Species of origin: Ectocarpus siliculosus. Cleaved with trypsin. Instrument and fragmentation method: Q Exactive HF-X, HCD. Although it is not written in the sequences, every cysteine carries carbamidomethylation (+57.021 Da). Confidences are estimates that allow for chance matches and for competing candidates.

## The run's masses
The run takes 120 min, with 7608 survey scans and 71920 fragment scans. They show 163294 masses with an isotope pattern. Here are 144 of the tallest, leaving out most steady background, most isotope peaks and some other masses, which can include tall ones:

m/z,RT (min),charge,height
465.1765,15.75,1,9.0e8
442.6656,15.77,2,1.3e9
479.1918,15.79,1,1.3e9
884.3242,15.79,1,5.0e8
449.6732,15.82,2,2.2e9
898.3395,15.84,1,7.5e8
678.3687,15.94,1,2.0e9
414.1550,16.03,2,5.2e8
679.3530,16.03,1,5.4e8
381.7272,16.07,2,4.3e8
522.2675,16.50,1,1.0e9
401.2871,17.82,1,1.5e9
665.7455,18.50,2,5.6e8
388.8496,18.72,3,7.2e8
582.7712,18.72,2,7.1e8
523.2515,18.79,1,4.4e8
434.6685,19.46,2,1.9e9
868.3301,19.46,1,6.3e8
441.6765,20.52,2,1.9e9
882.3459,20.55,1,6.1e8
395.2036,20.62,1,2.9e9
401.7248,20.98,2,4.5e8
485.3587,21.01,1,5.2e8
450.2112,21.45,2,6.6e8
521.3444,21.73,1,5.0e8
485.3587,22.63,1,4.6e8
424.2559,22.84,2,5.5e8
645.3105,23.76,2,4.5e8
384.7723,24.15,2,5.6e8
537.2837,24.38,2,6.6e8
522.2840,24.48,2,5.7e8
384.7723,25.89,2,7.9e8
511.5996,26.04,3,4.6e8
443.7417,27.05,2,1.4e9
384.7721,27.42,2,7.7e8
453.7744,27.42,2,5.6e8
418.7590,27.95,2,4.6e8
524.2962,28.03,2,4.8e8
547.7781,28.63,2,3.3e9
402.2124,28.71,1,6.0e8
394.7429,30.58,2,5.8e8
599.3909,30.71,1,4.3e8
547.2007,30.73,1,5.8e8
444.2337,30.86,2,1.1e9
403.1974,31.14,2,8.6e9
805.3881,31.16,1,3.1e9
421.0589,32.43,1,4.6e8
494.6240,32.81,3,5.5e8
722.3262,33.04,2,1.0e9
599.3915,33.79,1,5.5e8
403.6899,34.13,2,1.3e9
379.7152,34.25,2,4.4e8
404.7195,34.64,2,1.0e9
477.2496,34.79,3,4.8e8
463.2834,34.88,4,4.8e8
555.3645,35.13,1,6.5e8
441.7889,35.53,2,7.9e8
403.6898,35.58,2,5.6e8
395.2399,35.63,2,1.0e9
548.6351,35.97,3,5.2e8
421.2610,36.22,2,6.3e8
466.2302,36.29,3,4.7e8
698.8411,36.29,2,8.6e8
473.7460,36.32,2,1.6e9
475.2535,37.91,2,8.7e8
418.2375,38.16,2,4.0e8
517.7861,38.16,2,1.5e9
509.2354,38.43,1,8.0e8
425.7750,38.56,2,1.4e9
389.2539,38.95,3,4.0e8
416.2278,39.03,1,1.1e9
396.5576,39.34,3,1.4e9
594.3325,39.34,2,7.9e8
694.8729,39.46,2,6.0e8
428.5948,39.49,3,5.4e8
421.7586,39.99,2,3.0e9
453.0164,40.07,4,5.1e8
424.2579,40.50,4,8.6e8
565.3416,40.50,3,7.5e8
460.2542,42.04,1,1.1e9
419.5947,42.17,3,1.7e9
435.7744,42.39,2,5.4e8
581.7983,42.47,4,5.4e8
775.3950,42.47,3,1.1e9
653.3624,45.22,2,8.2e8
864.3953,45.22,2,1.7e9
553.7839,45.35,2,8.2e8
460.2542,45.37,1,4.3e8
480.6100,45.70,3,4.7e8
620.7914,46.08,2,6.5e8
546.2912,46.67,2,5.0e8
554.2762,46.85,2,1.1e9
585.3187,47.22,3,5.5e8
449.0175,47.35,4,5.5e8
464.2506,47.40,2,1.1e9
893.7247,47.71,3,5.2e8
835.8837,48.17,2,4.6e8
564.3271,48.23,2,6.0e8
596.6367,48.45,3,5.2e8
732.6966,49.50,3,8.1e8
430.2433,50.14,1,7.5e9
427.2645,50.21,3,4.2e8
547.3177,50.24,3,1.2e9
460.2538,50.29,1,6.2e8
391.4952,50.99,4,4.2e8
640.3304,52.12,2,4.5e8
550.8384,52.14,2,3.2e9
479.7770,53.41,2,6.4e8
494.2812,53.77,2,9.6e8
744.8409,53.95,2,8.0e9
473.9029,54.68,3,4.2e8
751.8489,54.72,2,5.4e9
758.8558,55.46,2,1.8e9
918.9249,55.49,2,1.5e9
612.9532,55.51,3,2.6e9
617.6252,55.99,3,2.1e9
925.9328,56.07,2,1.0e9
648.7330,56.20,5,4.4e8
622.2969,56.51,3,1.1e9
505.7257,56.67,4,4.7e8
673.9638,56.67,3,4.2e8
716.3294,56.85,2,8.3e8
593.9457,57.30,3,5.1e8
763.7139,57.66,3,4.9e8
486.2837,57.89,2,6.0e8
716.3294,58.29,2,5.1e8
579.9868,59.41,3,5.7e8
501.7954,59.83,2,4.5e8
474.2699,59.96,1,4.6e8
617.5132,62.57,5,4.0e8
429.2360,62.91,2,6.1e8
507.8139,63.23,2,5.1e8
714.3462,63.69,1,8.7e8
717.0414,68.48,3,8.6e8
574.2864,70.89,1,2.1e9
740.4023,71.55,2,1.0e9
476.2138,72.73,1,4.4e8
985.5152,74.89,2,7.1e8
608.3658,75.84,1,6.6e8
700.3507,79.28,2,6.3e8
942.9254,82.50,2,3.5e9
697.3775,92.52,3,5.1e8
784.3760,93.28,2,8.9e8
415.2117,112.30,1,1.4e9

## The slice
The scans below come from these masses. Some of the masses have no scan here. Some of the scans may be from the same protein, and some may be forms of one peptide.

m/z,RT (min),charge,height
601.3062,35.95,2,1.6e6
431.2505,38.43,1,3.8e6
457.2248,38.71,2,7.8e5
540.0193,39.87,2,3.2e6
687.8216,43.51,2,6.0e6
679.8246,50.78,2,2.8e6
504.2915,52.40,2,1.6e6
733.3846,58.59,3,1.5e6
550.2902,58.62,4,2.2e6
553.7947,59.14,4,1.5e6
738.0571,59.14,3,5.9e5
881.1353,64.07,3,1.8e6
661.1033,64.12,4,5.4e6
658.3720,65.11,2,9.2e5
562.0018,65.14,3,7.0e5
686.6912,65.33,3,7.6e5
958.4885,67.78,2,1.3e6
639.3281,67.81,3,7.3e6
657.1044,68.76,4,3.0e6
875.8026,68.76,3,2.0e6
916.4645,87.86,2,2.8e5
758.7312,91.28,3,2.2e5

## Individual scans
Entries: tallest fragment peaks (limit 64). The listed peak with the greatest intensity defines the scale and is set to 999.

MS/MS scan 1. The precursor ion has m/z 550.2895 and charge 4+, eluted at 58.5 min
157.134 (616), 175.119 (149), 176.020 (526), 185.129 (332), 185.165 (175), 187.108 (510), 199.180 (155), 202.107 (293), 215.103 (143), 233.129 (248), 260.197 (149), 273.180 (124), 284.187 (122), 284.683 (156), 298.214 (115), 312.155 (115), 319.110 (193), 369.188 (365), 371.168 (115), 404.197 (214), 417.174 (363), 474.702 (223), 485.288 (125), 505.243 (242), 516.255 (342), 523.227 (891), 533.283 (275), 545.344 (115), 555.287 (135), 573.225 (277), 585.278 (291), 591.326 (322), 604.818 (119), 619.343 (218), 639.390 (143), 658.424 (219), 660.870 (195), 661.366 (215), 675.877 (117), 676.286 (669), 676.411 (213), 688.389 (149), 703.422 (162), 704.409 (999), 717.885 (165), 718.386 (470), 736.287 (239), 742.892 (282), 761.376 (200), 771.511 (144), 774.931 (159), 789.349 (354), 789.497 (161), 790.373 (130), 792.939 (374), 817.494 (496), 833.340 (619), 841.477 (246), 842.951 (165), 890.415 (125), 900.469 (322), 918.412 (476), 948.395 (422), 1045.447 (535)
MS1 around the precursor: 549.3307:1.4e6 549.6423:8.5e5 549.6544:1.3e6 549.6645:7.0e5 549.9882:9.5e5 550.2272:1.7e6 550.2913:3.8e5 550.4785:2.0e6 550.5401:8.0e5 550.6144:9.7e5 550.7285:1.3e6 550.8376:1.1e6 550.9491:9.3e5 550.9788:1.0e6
Matched peaks:
555.287: y9^2
604.818: y10^2 +V
661.366: y11^2 +I
742.892: y12^2 +Y
533.283: y13^3 +L
842.951: y14^2 +S
900.469: y15^2 +D
185.129: b2 +AL
718.386: b13-H2O^2
157.134: a2
First choice: ALDVDSLYIVHVQCNRAPK
Certainty: highly likely
From: 60S ribosomal protein L17 (Esi_0263_0041, D7FU31)

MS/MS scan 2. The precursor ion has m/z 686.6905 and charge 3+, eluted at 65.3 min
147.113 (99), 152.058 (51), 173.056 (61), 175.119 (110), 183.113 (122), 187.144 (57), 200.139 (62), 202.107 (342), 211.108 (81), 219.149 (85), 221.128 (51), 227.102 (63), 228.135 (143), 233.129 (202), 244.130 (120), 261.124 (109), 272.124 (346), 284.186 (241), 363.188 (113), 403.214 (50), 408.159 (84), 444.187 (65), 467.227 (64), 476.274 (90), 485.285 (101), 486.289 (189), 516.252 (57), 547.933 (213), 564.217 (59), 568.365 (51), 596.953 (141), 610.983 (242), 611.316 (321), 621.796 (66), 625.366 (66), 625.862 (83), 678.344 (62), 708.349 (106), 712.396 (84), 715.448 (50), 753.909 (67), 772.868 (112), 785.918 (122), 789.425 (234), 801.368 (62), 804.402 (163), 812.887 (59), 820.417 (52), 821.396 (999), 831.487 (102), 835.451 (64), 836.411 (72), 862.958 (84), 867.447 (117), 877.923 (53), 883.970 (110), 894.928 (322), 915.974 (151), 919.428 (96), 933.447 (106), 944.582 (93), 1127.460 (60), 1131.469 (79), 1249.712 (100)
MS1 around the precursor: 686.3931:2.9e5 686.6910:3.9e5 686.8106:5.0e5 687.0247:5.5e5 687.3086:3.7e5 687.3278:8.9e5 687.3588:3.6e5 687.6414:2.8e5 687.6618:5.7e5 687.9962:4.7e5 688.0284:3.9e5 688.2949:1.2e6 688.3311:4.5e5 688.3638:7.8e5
Matched peaks:
147.113: y1 +K
363.188: y3 +SE
476.274: y4 +L
831.487: y7 +ELI
944.582: y8 +I
1249.712: y11 +PAH
625.366: y11^2
712.396: y13^2 +SS
785.918: y14^2 +M(+15.99)
867.447: y15^2 +Y
915.974: y16^2 +P
610.983: y16^3
228.135: b2 +IN
835.451: y15-CH4SO^2
883.970: y16-CH4SO^2
211.108: b2-NH3
200.139: a2
611.316: y16^3 iso1
625.862: y11^2 iso1
First choice: INPYM(+15.99)SSPAHIELILSEK
Certainty: almost certain
From: 60S ribosomal protein L17 (Esi_0263_0041, D7FU31)

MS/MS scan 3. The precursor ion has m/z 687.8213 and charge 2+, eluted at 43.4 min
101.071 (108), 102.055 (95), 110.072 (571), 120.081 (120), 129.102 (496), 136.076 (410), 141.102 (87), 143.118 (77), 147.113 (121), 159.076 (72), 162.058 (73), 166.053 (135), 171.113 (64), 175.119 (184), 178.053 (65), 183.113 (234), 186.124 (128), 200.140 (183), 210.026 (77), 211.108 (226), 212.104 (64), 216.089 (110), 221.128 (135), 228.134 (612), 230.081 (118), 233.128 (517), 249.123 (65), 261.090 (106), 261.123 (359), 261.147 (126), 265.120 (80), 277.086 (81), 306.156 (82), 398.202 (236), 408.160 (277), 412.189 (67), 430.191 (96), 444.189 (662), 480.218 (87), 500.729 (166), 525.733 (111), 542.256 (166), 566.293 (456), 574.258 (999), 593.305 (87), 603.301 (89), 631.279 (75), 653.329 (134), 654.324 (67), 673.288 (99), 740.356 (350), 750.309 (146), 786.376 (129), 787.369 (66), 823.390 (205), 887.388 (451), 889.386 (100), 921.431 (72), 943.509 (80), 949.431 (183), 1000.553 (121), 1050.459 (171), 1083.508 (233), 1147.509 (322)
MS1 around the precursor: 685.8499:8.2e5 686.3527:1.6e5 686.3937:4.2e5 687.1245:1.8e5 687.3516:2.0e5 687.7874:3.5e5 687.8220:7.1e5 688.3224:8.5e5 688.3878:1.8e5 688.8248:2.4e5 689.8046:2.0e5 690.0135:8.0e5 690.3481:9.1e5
Compared with scan 2, the neutral mass is about 683.42 Da lighter. Shared peaks include scan 2's b2. Shifted by that mass, divided by the ion's charge: scan 2's y11 to 566.293 (y5 here), y15^2 to 525.733 (y9^2 here), y16^2 to 574.258 (y10^2 here).
Matched peaks:
261.147: y2 +IE
398.202: y3 +H
566.293: y5 +PA
653.329: y6 +S
740.356: y7 +S
887.388: y8 +M(+15.99)
1050.459: y9 +Y
525.733: y9^2
1147.509: y10 +P
574.258: y10^2
631.279: y11^2 +N
228.134: b2 +IN
823.390: y8-CH4SO
1083.508: y10-CH4SO
542.256: y10-CH4SO^2
211.108: b2-NH3
889.386: b8-NH3
200.140: a2
212.104: int NP
233.128: int PY-CO
261.123: int PY
306.156: int PAH
408.160: int PYM(+15.99)
102.055: imm E
110.072: imm H
136.076: imm Y
First choice: INPYM(+15.99)SSPAHIE
Certainty: almost certain
From: 60S ribosomal protein L17 (Esi_0263_0041, D7FU31)

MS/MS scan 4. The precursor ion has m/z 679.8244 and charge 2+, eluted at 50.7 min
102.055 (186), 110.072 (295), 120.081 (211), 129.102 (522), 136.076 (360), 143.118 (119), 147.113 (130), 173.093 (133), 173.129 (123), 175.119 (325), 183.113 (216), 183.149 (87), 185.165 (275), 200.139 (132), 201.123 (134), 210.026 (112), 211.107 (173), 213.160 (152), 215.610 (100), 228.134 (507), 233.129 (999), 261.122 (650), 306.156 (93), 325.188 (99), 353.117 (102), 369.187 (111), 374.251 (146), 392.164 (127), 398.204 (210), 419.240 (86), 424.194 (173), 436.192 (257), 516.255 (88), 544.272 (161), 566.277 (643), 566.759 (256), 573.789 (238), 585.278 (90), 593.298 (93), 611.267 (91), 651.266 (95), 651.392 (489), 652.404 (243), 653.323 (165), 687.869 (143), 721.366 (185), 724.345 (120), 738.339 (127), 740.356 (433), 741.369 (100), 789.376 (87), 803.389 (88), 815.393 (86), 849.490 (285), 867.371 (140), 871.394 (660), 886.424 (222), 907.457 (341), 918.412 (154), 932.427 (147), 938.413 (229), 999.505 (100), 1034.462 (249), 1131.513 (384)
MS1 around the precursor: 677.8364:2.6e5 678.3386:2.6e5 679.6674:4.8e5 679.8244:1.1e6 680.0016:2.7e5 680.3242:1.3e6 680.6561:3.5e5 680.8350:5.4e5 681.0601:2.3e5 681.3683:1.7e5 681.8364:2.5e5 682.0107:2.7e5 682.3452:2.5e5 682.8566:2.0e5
Against scan 3, the neutral mass is about 15.99 Da lighter. Shared peaks include scan 3's b2, y3, y6 and y7. Shifted by that mass: scan 3's y8 to 871.394, y9 to 1034.462, y10 to 1131.513.
Matched peaks:
398.204: y3 +HIE
653.323: y6 +SPA
740.356: y7 +S
871.394: y8 +M
1034.462: y9 +Y
1131.513: y10 +P
228.134: b2 +IN
325.188: b3 +P
211.107: b2-NH3
200.139: a2
306.156: int PAH
392.164: int PYM
419.240: int PAHI
102.055: imm E
110.072: imm H
136.076: imm Y
First choice: INPYMSSPAHIE
Certainty: almost certain
From: 60S ribosomal protein L17 (Esi_0263_0041, D7FU31)

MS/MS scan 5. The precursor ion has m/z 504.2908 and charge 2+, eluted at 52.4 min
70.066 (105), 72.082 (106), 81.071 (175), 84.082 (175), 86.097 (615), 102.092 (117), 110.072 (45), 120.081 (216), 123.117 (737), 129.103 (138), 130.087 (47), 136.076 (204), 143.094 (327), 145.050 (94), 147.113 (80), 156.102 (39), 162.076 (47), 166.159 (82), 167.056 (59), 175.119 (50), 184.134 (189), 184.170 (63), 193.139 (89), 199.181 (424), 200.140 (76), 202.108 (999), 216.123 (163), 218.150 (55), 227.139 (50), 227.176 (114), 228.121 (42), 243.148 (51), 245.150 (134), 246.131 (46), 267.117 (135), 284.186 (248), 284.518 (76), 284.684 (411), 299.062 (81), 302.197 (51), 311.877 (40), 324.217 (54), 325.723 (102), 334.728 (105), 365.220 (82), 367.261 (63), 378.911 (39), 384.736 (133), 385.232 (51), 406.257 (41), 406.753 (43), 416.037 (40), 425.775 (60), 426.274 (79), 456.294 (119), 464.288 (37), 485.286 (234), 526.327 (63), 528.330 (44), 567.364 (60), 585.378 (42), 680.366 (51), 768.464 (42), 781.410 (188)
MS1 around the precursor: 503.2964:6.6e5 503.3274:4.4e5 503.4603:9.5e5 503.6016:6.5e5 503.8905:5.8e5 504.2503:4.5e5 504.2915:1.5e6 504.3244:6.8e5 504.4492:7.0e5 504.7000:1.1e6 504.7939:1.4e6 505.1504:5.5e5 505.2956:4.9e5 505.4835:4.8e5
Matched peaks:
147.113: y1 +K
218.150: y2 +A
365.220: y3 +F
464.288: y4 +V
680.366: y6 +SE
781.410: y7 +T
227.176: b2 +LL
129.103: y1-H2O
130.087: y1-NH3
200.140: y2-H2O
199.181: a2
72.082: imm V
84.082: imm K-NH3
86.097: imm L/I
120.081: imm F
First choice: LLTSEVFAK
Certainty: almost certain
From: Insulysin (Esi_0007_0230, D8LRX2)

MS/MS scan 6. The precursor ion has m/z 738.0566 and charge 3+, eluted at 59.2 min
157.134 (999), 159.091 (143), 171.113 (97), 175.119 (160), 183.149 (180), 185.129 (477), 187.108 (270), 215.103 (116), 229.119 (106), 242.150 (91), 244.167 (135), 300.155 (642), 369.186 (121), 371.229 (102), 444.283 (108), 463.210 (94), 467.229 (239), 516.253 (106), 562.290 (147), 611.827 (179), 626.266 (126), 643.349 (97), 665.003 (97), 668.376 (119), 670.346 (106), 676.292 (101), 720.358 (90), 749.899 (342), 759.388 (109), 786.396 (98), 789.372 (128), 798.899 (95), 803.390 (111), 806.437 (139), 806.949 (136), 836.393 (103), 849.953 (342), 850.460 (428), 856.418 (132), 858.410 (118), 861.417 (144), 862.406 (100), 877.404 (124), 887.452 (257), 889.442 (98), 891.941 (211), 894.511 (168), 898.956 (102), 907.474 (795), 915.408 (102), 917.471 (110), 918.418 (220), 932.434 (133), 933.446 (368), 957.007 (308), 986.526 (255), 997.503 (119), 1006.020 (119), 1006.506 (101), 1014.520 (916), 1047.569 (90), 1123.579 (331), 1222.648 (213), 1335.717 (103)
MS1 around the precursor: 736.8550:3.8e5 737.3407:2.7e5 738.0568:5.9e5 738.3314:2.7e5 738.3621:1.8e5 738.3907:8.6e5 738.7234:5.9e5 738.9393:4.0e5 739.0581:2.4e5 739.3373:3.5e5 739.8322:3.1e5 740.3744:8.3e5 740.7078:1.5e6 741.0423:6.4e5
Relative to scan 1, this peptide measures about 14.02 Da heavier. Shared peaks include scan 1's b2. Moved by the same mass, divided by the ion's charge: that scan's y9^2 to 562.290, y10^2 to 611.827, y11^2 to 668.376, y12^2 to 749.899, y14^2 to 849.953.
Matched peaks:
244.167: y2 +PK
759.388: y6
887.452: y7 +Q
986.526: y8 +V
1123.579: y9 +H
562.290: y9^2
1222.648: y10 +V
611.827: y10^2
1335.717: y11 +I
668.376: y11^2
749.899: y12^2 +Y
806.437: y13^2 +L
849.953: y14^2 +S
907.474: y15^2 +D
957.007: y16^2 +V
1014.520: y17^2 +D
185.129: b2 +AL
300.155: b3 +D
898.956: y15-NH3^2
798.899: b14-NH3^2
157.134: a2
187.108: int DV-CO
215.103: int DV
229.119: int LD
850.460: y14^2 iso1
First choice: ALDVDSLYIVHVQCNR(+14.02)APK
Certainty: almost certain
From: 60S ribosomal protein L17 (Esi_0263_0041, D7FU31)

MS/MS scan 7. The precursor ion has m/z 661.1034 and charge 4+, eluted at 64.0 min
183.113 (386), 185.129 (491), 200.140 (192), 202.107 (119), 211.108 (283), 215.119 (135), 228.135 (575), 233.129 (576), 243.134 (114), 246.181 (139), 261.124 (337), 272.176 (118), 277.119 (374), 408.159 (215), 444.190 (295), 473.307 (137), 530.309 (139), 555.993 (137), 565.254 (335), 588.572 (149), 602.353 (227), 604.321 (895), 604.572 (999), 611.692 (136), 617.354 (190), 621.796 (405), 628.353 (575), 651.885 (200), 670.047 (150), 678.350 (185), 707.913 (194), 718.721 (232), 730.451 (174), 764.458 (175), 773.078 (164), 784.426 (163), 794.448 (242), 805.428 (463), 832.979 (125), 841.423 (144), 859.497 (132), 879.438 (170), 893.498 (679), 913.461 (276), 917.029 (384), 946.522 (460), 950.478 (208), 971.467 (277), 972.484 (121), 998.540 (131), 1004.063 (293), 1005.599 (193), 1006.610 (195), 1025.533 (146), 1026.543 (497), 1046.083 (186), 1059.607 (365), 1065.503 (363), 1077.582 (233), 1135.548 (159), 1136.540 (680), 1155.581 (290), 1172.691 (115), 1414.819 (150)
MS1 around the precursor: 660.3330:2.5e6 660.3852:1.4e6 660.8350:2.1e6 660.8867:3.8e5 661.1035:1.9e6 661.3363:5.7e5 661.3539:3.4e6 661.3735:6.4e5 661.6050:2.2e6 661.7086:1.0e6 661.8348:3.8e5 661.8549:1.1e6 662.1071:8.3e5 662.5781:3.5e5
Relative to scan 2, this peptide measures about 583.33 Da heavier. Recurring here: scan 2's b2. Moved by the same mass, divided by the ion's charge: that scan's y1 to 730.451 (y6 here), y3 to 946.522 (y8 here), y4 to 1059.607 (y9 here), y7 to 1414.819 (y12 here), y11^2 to 917.029 (y16^2 here).
Matched peaks:
246.181: y2 +VK
473.307: y4 +VQ
602.353: y5 +E
730.451: y6 +K
859.497: y7 +E
946.522: y8 +S
1059.607: y9 +L
530.309: y9^2
1172.691: y10 +I
1414.819: y12 +EL
707.913: y12^2
764.458: y13^2 +I
832.979: y14^2 +H
917.029: y16^2 +PA
611.692: y16^3
1004.063: y18^2 +SS
1077.582: y19^2 +M(+15.99)
718.721: y19^3
773.078: y20^3 +Y
805.428: y21^3 +P
604.321: y21^4
228.135: b2 +IN
211.108: b2-NH3
200.140: a2
408.159: int PYM(+15.99)
604.572: y21^4 iso1
First choice: INPYM(+15.99)SSPAHIELILSEKEVQVK
Certainty: almost certain
From: 60S ribosomal protein L17 (Esi_0263_0041, D7FU31)

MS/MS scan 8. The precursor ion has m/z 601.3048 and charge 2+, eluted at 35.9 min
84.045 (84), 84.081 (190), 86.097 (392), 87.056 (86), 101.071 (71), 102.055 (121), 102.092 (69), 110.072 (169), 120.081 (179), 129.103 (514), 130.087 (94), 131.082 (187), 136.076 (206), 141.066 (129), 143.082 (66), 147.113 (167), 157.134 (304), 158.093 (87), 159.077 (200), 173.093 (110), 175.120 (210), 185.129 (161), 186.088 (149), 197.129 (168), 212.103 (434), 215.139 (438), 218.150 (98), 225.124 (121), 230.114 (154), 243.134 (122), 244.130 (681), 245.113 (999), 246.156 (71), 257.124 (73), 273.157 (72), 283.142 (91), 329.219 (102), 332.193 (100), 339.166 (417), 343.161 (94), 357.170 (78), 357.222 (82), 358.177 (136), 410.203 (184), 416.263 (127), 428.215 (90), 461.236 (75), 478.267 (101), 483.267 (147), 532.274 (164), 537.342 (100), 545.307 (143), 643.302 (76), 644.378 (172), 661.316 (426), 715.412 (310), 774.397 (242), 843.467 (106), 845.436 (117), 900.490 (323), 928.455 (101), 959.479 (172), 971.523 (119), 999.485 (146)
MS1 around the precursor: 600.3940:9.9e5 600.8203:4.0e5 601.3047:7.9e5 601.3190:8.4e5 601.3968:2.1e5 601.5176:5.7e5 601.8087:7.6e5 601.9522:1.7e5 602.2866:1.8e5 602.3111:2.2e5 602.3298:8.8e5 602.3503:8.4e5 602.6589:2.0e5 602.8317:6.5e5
Matched peaks:
147.113: y1 +K
218.150: y2 +A
332.193: y3 +N
461.236: y4 +E
532.274: y5 +A
661.316: y6 +E
774.397: y7 +I
845.436: y8 +A
959.479: y9 +N
243.134: b2 +EL
428.215: b4 +NA
129.103: y1-H2O
130.087: y1-NH3
643.302: y6-H2O
225.124: b2-H2O
339.166: b3-H2O
410.203: b4-H2O
102.055: a1
215.139: a2
84.045: imm E-H2O
84.081: imm K-NH3
86.097: imm L/I
87.056: imm N
First choice: ELNAIEAENAK
Certainty: almost certain
From: Insulysin (Esi_0007_0230, D8LRX2)

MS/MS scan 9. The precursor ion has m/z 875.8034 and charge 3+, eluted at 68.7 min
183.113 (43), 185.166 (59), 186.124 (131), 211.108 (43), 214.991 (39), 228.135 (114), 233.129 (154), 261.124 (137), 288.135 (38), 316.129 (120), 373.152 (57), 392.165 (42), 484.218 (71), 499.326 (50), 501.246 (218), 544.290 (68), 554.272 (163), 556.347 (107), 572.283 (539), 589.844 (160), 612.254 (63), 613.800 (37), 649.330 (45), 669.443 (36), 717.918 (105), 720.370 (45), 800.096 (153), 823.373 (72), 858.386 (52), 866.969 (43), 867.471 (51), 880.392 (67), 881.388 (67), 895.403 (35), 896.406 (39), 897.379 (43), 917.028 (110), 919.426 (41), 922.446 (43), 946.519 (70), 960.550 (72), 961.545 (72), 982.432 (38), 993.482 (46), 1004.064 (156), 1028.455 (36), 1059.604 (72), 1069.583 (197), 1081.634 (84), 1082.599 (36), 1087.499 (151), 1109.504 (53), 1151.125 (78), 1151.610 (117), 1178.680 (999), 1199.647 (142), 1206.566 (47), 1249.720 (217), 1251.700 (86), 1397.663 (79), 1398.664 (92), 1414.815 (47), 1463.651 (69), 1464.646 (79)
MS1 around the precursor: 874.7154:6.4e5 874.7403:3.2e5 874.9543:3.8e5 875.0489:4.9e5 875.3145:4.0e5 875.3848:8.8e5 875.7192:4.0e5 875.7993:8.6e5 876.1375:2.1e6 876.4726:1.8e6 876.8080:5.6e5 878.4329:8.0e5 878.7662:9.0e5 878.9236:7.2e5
Against scan 7, this peptide measures about 16.00 Da lighter. Shared peaks include that scan's b2, y8, y9, y12, y16^2 and y18^2. Moved by the same mass, divided by the ion's charge: that scan's y19^2 to 1069.583, y21^3 to 800.096.
Matched peaks:
946.519: y8
1059.604: y9 +L
1414.815: y12 +ELI
917.028: y16^2
960.550: y17^2 +S
1004.064: y18^2 +S
1069.583: y19^2 +M
1151.125: y20^2 +Y
1199.647: y21^2 +P
800.096: y21^3
228.135: b2 +IN
211.108: b2-NH3
First choice: INPYMSSPAHIELILSEKEVQVK
Certainty: highly likely
From: 60S ribosomal protein L17 (Esi_0263_0041, D7FU31)

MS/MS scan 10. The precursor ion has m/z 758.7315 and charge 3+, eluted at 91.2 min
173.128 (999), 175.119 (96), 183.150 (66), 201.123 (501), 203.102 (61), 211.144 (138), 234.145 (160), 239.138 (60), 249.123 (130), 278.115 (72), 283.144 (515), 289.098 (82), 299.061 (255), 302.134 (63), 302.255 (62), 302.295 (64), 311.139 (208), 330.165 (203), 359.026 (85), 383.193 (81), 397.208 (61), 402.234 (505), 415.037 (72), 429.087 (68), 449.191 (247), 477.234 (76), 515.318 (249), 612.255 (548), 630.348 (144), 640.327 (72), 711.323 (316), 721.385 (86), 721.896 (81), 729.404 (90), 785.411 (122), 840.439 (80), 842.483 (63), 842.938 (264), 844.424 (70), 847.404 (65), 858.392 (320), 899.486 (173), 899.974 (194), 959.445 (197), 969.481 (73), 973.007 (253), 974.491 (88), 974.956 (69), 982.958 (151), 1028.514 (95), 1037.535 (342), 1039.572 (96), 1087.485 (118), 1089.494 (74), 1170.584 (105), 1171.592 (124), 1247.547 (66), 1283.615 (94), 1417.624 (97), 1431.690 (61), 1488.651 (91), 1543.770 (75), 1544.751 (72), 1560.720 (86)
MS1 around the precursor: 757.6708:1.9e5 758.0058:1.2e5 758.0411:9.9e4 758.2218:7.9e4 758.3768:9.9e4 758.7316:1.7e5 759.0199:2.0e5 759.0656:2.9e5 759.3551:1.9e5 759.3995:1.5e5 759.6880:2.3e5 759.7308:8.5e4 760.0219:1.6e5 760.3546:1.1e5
Matched peaks:
234.145: y2 +SK
402.234: y4 +PA
515.318: y5 +L
630.348: y6 +D
729.404: y7 +V
842.483: y8 +L
721.385: y12^2
785.411: y13^2 +Q
842.938: y14^2 +D
899.486: y15^2 +L
973.007: y16^2 +F
1037.535: y17^2 +E
201.123: b2 +SL
330.165: b3 +E
477.234: b4 +F
1028.514: y17-H2O^2
173.128: a2
183.150: int LP-CO
211.144: int LP
397.208: int DLPA
First choice: SLEFLDQWRQELVDLPASK
Certainty: almost certain
From: Insulysin (Esi_0007_0230, D8LRX2)

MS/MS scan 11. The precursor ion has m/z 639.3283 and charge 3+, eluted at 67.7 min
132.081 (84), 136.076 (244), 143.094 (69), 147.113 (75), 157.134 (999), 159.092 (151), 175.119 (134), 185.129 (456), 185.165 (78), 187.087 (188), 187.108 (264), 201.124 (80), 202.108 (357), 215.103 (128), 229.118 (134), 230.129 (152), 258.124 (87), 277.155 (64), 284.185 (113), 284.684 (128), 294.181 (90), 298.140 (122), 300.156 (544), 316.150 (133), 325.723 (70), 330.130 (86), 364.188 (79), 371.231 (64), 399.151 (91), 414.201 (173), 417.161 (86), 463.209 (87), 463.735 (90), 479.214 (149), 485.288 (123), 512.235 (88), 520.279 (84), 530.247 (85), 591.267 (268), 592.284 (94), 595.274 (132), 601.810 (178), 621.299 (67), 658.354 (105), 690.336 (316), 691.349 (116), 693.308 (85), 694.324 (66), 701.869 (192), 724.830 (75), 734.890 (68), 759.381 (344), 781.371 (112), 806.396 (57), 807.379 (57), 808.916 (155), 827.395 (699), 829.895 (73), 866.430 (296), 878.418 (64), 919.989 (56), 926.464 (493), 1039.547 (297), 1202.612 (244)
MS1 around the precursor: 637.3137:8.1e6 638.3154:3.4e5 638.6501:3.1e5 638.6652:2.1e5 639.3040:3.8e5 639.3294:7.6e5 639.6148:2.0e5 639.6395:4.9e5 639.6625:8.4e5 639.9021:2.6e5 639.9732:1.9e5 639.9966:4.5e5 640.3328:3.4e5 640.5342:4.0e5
Relative to scan 6, the neutral mass is about 296.18 Da lighter. Shared peaks include that scan's b2 and b3. Moved by the same mass, divided by the ion's charge: that scan's y6 to 463.209 (y3 here), y7 to 591.267 (y4 here), y8 to 690.336 (y5 here), y9 to 827.395 (y6 here), y9^2 to 414.201 (y6^2 here).
Matched peaks:
463.209: y3 +CNR(+14.02)
591.267: y4 +Q
690.336: y5 +V
827.395: y6 +H
414.201: y6^2
926.464: y7 +V
463.735: y7^2
1039.547: y8 +I
520.279: y8^2
1202.612: y9 +Y
601.810: y9^2
658.354: y10^2 +L
701.869: y11^2 +S
759.381: y12^2 +D
808.916: y13^2 +V
866.430: y14^2 +D
185.129: b2 +AL
300.156: b3 +D
157.134: a2
187.108: int DV-CO
201.124: int SL
215.103: int DV
229.118: int LD
277.155: int LY
298.140: int DSL-H2O
316.150: int DSL
330.130: int DVD
364.188: int SLY
417.161: int DVDS
479.214: int DSLY
136.076: imm Y
First choice: ALDVDSLYIVHVQCNR(+14.02)
Certainty: almost certain
From: 60S ribosomal protein L17 (Esi_0263_0041, D7FU31)

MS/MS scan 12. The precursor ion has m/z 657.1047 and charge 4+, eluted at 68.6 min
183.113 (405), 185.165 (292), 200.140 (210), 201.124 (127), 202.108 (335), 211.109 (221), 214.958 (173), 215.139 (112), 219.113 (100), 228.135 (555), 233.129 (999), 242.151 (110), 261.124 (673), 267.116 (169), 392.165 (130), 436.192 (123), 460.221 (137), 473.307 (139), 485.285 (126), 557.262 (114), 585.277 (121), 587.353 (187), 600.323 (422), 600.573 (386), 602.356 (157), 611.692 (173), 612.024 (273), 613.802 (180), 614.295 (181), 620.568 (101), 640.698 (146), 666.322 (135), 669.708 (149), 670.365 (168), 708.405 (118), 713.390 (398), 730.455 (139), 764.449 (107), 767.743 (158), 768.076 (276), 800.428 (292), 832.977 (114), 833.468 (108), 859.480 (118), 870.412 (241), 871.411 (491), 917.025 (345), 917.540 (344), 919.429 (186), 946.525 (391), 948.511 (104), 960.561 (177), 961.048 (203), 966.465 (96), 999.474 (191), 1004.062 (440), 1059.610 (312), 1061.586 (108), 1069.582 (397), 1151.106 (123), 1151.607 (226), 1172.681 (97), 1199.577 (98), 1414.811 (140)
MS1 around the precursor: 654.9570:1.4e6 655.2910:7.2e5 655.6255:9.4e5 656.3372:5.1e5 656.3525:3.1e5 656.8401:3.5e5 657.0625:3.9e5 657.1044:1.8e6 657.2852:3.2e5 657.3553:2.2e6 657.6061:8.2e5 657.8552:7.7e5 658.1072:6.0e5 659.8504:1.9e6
Same neutral mass as scan 9, in a different charge state and at about the same time. The peaks in common include that scan's y8, y9, y12, y16^2, y17^2, y18^2, y19^2 and y20^2.
Matched peaks:
473.307: y4
602.356: y5 +E
730.455: y6 +K
859.480: y7 +E
946.525: y8 +S
1059.610: y9 +L
1172.681: y10 +I
1414.811: y12 +EL
764.449: y13^2 +I
832.977: y14^2 +H
917.025: y16^2 +PA
611.692: y16^3
960.561: y17^2 +S
640.698: y17^3
1004.062: y18^2 +S
669.708: y18^3
1069.582: y19^2 +M
713.390: y19^3
1151.106: y20^2 +Y
767.743: y20^3
600.323: y21^4 +P
228.135: b2 +IN
211.109: b2-NH3
200.140: a2
392.165: int PYM
600.573: y21^4 iso1
612.024: y16^3 iso1
768.076: y20^3 iso1
1151.607: y20^2 iso1
First choice: INPYMSSPAHIELILSEKEVQVK
Certainty: almost certain
From: 60S ribosomal protein L17 (Esi_0263_0041, D7FU31)

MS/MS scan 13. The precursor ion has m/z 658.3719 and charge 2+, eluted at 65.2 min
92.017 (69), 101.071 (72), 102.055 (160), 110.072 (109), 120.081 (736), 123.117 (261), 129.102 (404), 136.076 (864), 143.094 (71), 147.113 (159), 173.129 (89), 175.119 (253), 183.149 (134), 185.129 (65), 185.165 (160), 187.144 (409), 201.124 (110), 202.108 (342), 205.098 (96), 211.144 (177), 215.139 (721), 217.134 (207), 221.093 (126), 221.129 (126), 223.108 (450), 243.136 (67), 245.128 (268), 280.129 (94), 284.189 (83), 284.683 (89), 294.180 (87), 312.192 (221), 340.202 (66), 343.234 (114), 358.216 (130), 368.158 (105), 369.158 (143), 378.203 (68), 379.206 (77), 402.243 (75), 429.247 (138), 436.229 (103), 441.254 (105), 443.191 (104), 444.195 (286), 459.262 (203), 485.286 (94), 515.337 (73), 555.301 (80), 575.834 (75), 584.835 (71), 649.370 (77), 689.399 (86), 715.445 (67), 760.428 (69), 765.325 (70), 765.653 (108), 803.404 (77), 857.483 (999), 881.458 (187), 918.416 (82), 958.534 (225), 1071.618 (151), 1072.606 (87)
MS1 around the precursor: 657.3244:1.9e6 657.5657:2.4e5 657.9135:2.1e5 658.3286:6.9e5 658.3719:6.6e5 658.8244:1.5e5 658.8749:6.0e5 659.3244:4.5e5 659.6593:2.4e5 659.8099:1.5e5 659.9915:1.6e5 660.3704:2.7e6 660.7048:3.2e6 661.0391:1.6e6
Matched peaks:
175.119: y1 +R
689.399: y7
760.428: y8 +A
857.483: y9 +P
429.247: y9^2
958.534: y10 +T
1071.618: y11 +L
584.835: y12^2 +P
245.128: b2 +FP
358.216: b3 +L
459.262: b4 +T
575.834: y12-H2O^2
340.202: b3-H2O
441.254: b4-H2O
217.134: a2
649.370: precursor-H2O^2
294.180: int PLT-H2O
312.192: int PLT
120.081: imm F
First choice: FPLTPAGSGSLIR
Certainty: almost certain
From: Insulysin (Esi_0007_0230, D8LRX2)

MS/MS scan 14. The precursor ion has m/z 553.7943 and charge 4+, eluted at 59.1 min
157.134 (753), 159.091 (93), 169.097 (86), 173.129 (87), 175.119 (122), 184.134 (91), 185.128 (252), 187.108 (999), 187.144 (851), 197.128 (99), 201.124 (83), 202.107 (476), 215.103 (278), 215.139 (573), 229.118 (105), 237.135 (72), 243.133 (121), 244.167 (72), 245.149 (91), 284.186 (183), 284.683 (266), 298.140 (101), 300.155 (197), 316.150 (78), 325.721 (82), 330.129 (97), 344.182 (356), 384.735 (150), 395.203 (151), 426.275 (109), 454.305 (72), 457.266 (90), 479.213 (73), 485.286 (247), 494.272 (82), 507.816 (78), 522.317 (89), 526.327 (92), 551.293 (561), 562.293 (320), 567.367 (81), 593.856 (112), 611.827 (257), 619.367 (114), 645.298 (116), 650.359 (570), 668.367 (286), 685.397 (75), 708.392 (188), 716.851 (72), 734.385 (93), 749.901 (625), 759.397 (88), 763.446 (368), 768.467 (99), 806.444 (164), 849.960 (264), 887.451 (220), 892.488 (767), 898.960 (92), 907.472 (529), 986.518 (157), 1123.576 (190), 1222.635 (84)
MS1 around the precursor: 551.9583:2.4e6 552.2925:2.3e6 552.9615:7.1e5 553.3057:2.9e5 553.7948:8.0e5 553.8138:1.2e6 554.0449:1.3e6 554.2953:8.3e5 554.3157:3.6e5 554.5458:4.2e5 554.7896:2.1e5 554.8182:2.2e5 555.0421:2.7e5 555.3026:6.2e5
Same neutral mass as scan 6, at another charge and at about the same time. Shared peaks include scan 6's y9, y9^2, y10^2, y11^2, y12^2, y13^2, y14^2 and y15^2.
Matched peaks:
244.167: y2 +PK
759.397: y6
887.451: y7 +Q
986.518: y8 +V
1123.576: y9 +H
562.293: y9^2
611.827: y10^2 +V
668.367: y11^2 +I
749.901: y12^2 +Y
806.444: y13^2 +L
849.960: y14^2 +S
907.472: y15^2 +D
185.128: b2 +AL
300.155: b3 +D
898.960: y15-NH3^2
157.134: a2
298.140: int DSL-H2O
316.150: int DSL
330.129: int DVD
479.213: int DSLY
First choice: ALDVDSLYIVHVQCNR(+14.02)APK
Certainty: almost certain
From: 60S ribosomal protein L17 (Esi_0263_0041, D7FU31)
Likely interfering peptide: TLEIVGVGYR (2+, m/z 553.81): y1 175.119, b2 215.139, b3 344.182, y3 395.203, b4 457.266, y4 494.272, y5 551.293, y6 650.359, y7 763.446, y8 892.488

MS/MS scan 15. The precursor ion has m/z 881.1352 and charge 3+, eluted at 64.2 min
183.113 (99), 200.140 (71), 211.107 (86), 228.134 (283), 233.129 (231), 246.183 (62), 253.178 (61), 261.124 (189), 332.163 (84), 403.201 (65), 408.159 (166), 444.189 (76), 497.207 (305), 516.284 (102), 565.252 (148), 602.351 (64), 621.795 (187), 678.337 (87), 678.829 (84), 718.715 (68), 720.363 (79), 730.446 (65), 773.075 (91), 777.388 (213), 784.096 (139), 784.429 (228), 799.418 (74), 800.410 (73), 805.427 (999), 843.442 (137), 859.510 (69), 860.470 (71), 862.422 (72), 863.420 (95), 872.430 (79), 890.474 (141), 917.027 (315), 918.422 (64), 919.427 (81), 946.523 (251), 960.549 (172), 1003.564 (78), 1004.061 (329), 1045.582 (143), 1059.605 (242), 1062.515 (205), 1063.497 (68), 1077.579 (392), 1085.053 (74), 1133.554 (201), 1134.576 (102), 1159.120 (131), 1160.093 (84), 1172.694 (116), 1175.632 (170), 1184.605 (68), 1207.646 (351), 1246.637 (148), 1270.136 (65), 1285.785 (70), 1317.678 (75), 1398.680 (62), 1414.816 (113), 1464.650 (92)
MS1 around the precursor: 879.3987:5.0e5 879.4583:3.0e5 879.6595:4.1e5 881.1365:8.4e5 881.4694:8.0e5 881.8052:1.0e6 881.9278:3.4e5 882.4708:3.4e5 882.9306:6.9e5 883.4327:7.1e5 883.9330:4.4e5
The same neutral mass as scan 7, at another charge and at about the same time. The peaks in common include that scan's y9, y10, y12, y16^2, y18^2, y19^2, y20^3 and y21^3.
Matched peaks:
246.183: y2 +VK
602.351: y5 +EVQ
730.446: y6 +K
946.523: y8 +SE
1059.605: y9 +L
1172.694: y10 +I
1285.785: y11 +L
1414.816: y12 +E
917.027: y16^2
960.549: y17^2 +S
1004.061: y18^2 +S
1077.579: y19^2 +M(+15.99)
1159.120: y20^2 +Y
773.075: y20^3
1207.646: y21^2 +P
805.427: y21^3
843.442: y22^3 +N
228.134: b2 +IN
1085.053: b19^2
1134.576: b20^2 +V
1045.582: y19-CH4SO^2
1175.632: y21-CH4SO^2
211.107: b2-NH3
200.140: a2
408.159: int PYM(+15.99)
First choice: INPYM(+15.99)SSPAHIELILSEKEVQVK
Certainty: almost certain
From: 60S ribosomal protein L17 (Esi_0263_0041, D7FU31)

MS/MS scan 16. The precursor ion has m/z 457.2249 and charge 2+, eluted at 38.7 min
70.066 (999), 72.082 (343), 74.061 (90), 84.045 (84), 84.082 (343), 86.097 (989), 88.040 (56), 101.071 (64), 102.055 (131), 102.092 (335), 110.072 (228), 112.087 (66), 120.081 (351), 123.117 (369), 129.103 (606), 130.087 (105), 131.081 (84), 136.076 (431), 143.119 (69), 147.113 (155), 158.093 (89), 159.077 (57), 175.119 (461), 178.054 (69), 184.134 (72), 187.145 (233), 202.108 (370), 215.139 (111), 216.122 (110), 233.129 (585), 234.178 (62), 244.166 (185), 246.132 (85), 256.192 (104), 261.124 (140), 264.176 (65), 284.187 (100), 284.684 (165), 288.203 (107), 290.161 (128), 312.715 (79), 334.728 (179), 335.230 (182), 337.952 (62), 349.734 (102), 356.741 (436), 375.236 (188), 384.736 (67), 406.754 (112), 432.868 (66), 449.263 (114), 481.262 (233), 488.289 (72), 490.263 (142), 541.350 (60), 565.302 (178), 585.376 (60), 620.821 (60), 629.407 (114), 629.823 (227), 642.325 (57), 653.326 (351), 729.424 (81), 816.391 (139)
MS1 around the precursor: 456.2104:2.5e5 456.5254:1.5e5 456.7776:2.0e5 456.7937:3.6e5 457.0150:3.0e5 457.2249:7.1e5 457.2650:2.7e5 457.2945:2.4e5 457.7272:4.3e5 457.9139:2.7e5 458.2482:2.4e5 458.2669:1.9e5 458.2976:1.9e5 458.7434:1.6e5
Matched peaks:
175.119: y1 +R
288.203: y2 +L
375.236: y3 +S
490.263: y4 +D
653.326: y5 +Y
816.391: y6 +Y
261.124: b2 +PY
158.093: y1-NH3
233.129: a2
70.066: imm P
86.097: imm L/I
88.040: imm D
112.087: imm R-NH3
136.076: imm Y
First choice: PYYDSLR
Certainty: almost certain
From: Insulysin (Esi_0007_0230, D8LRX2)

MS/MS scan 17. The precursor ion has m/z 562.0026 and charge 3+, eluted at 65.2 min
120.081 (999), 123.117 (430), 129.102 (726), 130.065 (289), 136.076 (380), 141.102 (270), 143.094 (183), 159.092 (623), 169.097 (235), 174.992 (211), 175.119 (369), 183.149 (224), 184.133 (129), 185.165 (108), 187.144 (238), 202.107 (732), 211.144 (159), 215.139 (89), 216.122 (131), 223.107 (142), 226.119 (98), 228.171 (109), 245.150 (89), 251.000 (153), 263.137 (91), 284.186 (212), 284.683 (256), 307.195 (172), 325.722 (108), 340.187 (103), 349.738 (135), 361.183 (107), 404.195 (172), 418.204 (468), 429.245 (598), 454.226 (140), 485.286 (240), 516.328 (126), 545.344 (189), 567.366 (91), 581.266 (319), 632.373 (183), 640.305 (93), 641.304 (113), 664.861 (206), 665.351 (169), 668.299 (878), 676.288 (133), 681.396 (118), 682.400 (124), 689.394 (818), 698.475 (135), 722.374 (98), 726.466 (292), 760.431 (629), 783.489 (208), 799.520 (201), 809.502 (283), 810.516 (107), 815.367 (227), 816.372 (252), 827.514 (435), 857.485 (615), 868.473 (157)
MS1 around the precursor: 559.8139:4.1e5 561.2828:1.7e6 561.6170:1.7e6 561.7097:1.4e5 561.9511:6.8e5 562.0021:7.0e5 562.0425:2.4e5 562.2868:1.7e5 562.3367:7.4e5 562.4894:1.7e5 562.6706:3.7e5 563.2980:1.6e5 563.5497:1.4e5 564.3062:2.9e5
Against scan 13, the neutral mass is about 368.26 Da heavier. Shared peaks include that scan's y1, y7, y8, y9 and y9^2. Shifted by that mass: that scan's b3 to 726.466 (b6 here), b4 to 827.514 (b7 here).
Matched peaks:
175.119: y1 +R
545.344: y5
632.373: y6 +S
689.394: y7 +G
760.431: y8 +A
857.485: y9 +P
429.245: y9^2
516.328: b4
307.195: b5^2 +P
726.466: b6 +L
827.514: b7 +T
809.502: b7-H2O
185.165: a2
698.475: a6
799.520: a7
226.119: int PAG
120.081: imm F
First choice: LVRFPLTPAGSGSLIR
Certainty: almost certain
From: Insulysin (Esi_0007_0230, D8LRX2)
Likely interfering peptide: KVPLENWFSYGGER (3+, m/z 561.28): b2 228.171, y3 361.183, y4 418.204, y5 581.266, y6 668.299, b6 681.396, y7 815.367

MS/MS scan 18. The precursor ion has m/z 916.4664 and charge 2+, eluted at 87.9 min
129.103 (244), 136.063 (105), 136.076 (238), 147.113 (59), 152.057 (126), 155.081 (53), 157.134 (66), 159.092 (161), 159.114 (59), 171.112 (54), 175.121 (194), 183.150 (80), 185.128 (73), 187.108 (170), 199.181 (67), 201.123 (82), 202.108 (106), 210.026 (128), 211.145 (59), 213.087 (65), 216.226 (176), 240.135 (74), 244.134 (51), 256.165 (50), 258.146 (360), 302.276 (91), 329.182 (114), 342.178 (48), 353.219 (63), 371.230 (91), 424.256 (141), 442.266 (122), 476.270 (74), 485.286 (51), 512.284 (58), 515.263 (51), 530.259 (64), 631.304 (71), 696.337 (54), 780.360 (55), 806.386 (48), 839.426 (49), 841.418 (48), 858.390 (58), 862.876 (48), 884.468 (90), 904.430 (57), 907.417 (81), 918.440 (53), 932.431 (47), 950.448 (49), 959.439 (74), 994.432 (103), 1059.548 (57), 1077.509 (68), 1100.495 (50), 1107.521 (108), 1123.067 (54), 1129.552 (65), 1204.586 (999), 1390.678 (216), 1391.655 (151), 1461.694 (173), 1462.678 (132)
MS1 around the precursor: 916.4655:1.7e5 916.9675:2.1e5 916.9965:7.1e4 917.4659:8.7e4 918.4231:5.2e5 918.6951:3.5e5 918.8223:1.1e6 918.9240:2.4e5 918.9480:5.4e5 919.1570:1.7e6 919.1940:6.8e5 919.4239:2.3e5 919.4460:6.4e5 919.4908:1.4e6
Matched peaks:
175.121: y1 +R
530.259: y4 +PEE
631.304: y5 +T
907.417: y7 +FE
994.432: y8 +S
1107.521: y9 +L
1204.586: y10 +P
1390.678: y11 +W
1461.694: y12 +A
187.108: b2 +SV
258.146: b3 +A
371.230: b4 +I
442.266: b5 +A
240.135: b3-H2O
353.219: b4-H2O
424.256: b5-H2O
159.114: a2
157.134: int AI-CO
171.112: int VA
183.150: int PL-CO
185.128: int AI
201.123: int LS
211.145: int PL
256.165: int AIA
159.092: imm W
First choice: SVAIAWPLSFETPEER
Certainty: almost certain
From: Insulysin (Esi_0007_0230, D8LRX2)

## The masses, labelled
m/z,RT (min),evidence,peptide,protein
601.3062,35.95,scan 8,ELNAIEAENAK,Insulysin (D8LRX2)
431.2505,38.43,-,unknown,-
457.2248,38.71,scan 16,PYYDSLR,Insulysin (D8LRX2)
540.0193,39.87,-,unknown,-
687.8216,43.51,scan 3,INPYM(+15.99)SSPAHIE,60S ribosomal protein L17 (D7FU31)
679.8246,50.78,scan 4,INPYMSSPAHIE,60S ribosomal protein L17 (D7FU31)
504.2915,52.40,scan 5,LLTSEVFAK,Insulysin (D8LRX2)
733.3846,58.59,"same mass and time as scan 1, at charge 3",ALDVDSLYIVHVQCNRAPK,60S ribosomal protein L17 (D7FU31)
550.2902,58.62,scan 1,ALDVDSLYIVHVQCNRAPK,60S ribosomal protein L17 (D7FU31)
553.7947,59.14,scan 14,ALDVDSLYIVHVQCNR(+14.02)APK,60S ribosomal protein L17 (D7FU31)
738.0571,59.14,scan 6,ALDVDSLYIVHVQCNR(+14.02)APK,60S ribosomal protein L17 (D7FU31)
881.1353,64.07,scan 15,INPYM(+15.99)SSPAHIELILSEKEVQVK,60S ribosomal protein L17 (D7FU31)
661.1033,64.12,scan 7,INPYM(+15.99)SSPAHIELILSEKEVQVK,60S ribosomal protein L17 (D7FU31)
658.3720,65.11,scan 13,FPLTPAGSGSLIR,Insulysin (D8LRX2)
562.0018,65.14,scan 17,LVRFPLTPAGSGSLIR,Insulysin (D8LRX2)
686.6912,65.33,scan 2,INPYM(+15.99)SSPAHIELILSEK,60S ribosomal protein L17 (D7FU31)
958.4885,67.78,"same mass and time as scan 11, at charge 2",ALDVDSLYIVHVQCNR(+14.02),60S ribosomal protein L17 (D7FU31)
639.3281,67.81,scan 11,ALDVDSLYIVHVQCNR(+14.02),60S ribosomal protein L17 (D7FU31)
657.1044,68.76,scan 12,INPYMSSPAHIELILSEKEVQVK,60S ribosomal protein L17 (D7FU31)
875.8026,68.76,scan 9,INPYMSSPAHIELILSEKEVQVK,60S ribosomal protein L17 (D7FU31)
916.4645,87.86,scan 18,SVAIAWPLSFETPEER,Insulysin (D8LRX2)
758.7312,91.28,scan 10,SLEFLDQWRQELVDLPASK,Insulysin (D8LRX2)

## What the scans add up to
- Scans 1, 2, 3, 4, 6, 7, 9, 11, 12, 14 and 15: 5 peptides of 60S ribosomal protein L17 (Esi_0263_0041, D7FU31). These scans cover residues 130-148 and 160-182 of its 209 residues.
- Scans 5, 8, 10, 13, 16, 17 and 18: 7 peptides of Insulysin (Esi_0007_0230, D8LRX2). These scans cover residues 264-274, 399-414, 567-582, 622-628, 668-686 and 758-766 of its 805 residues.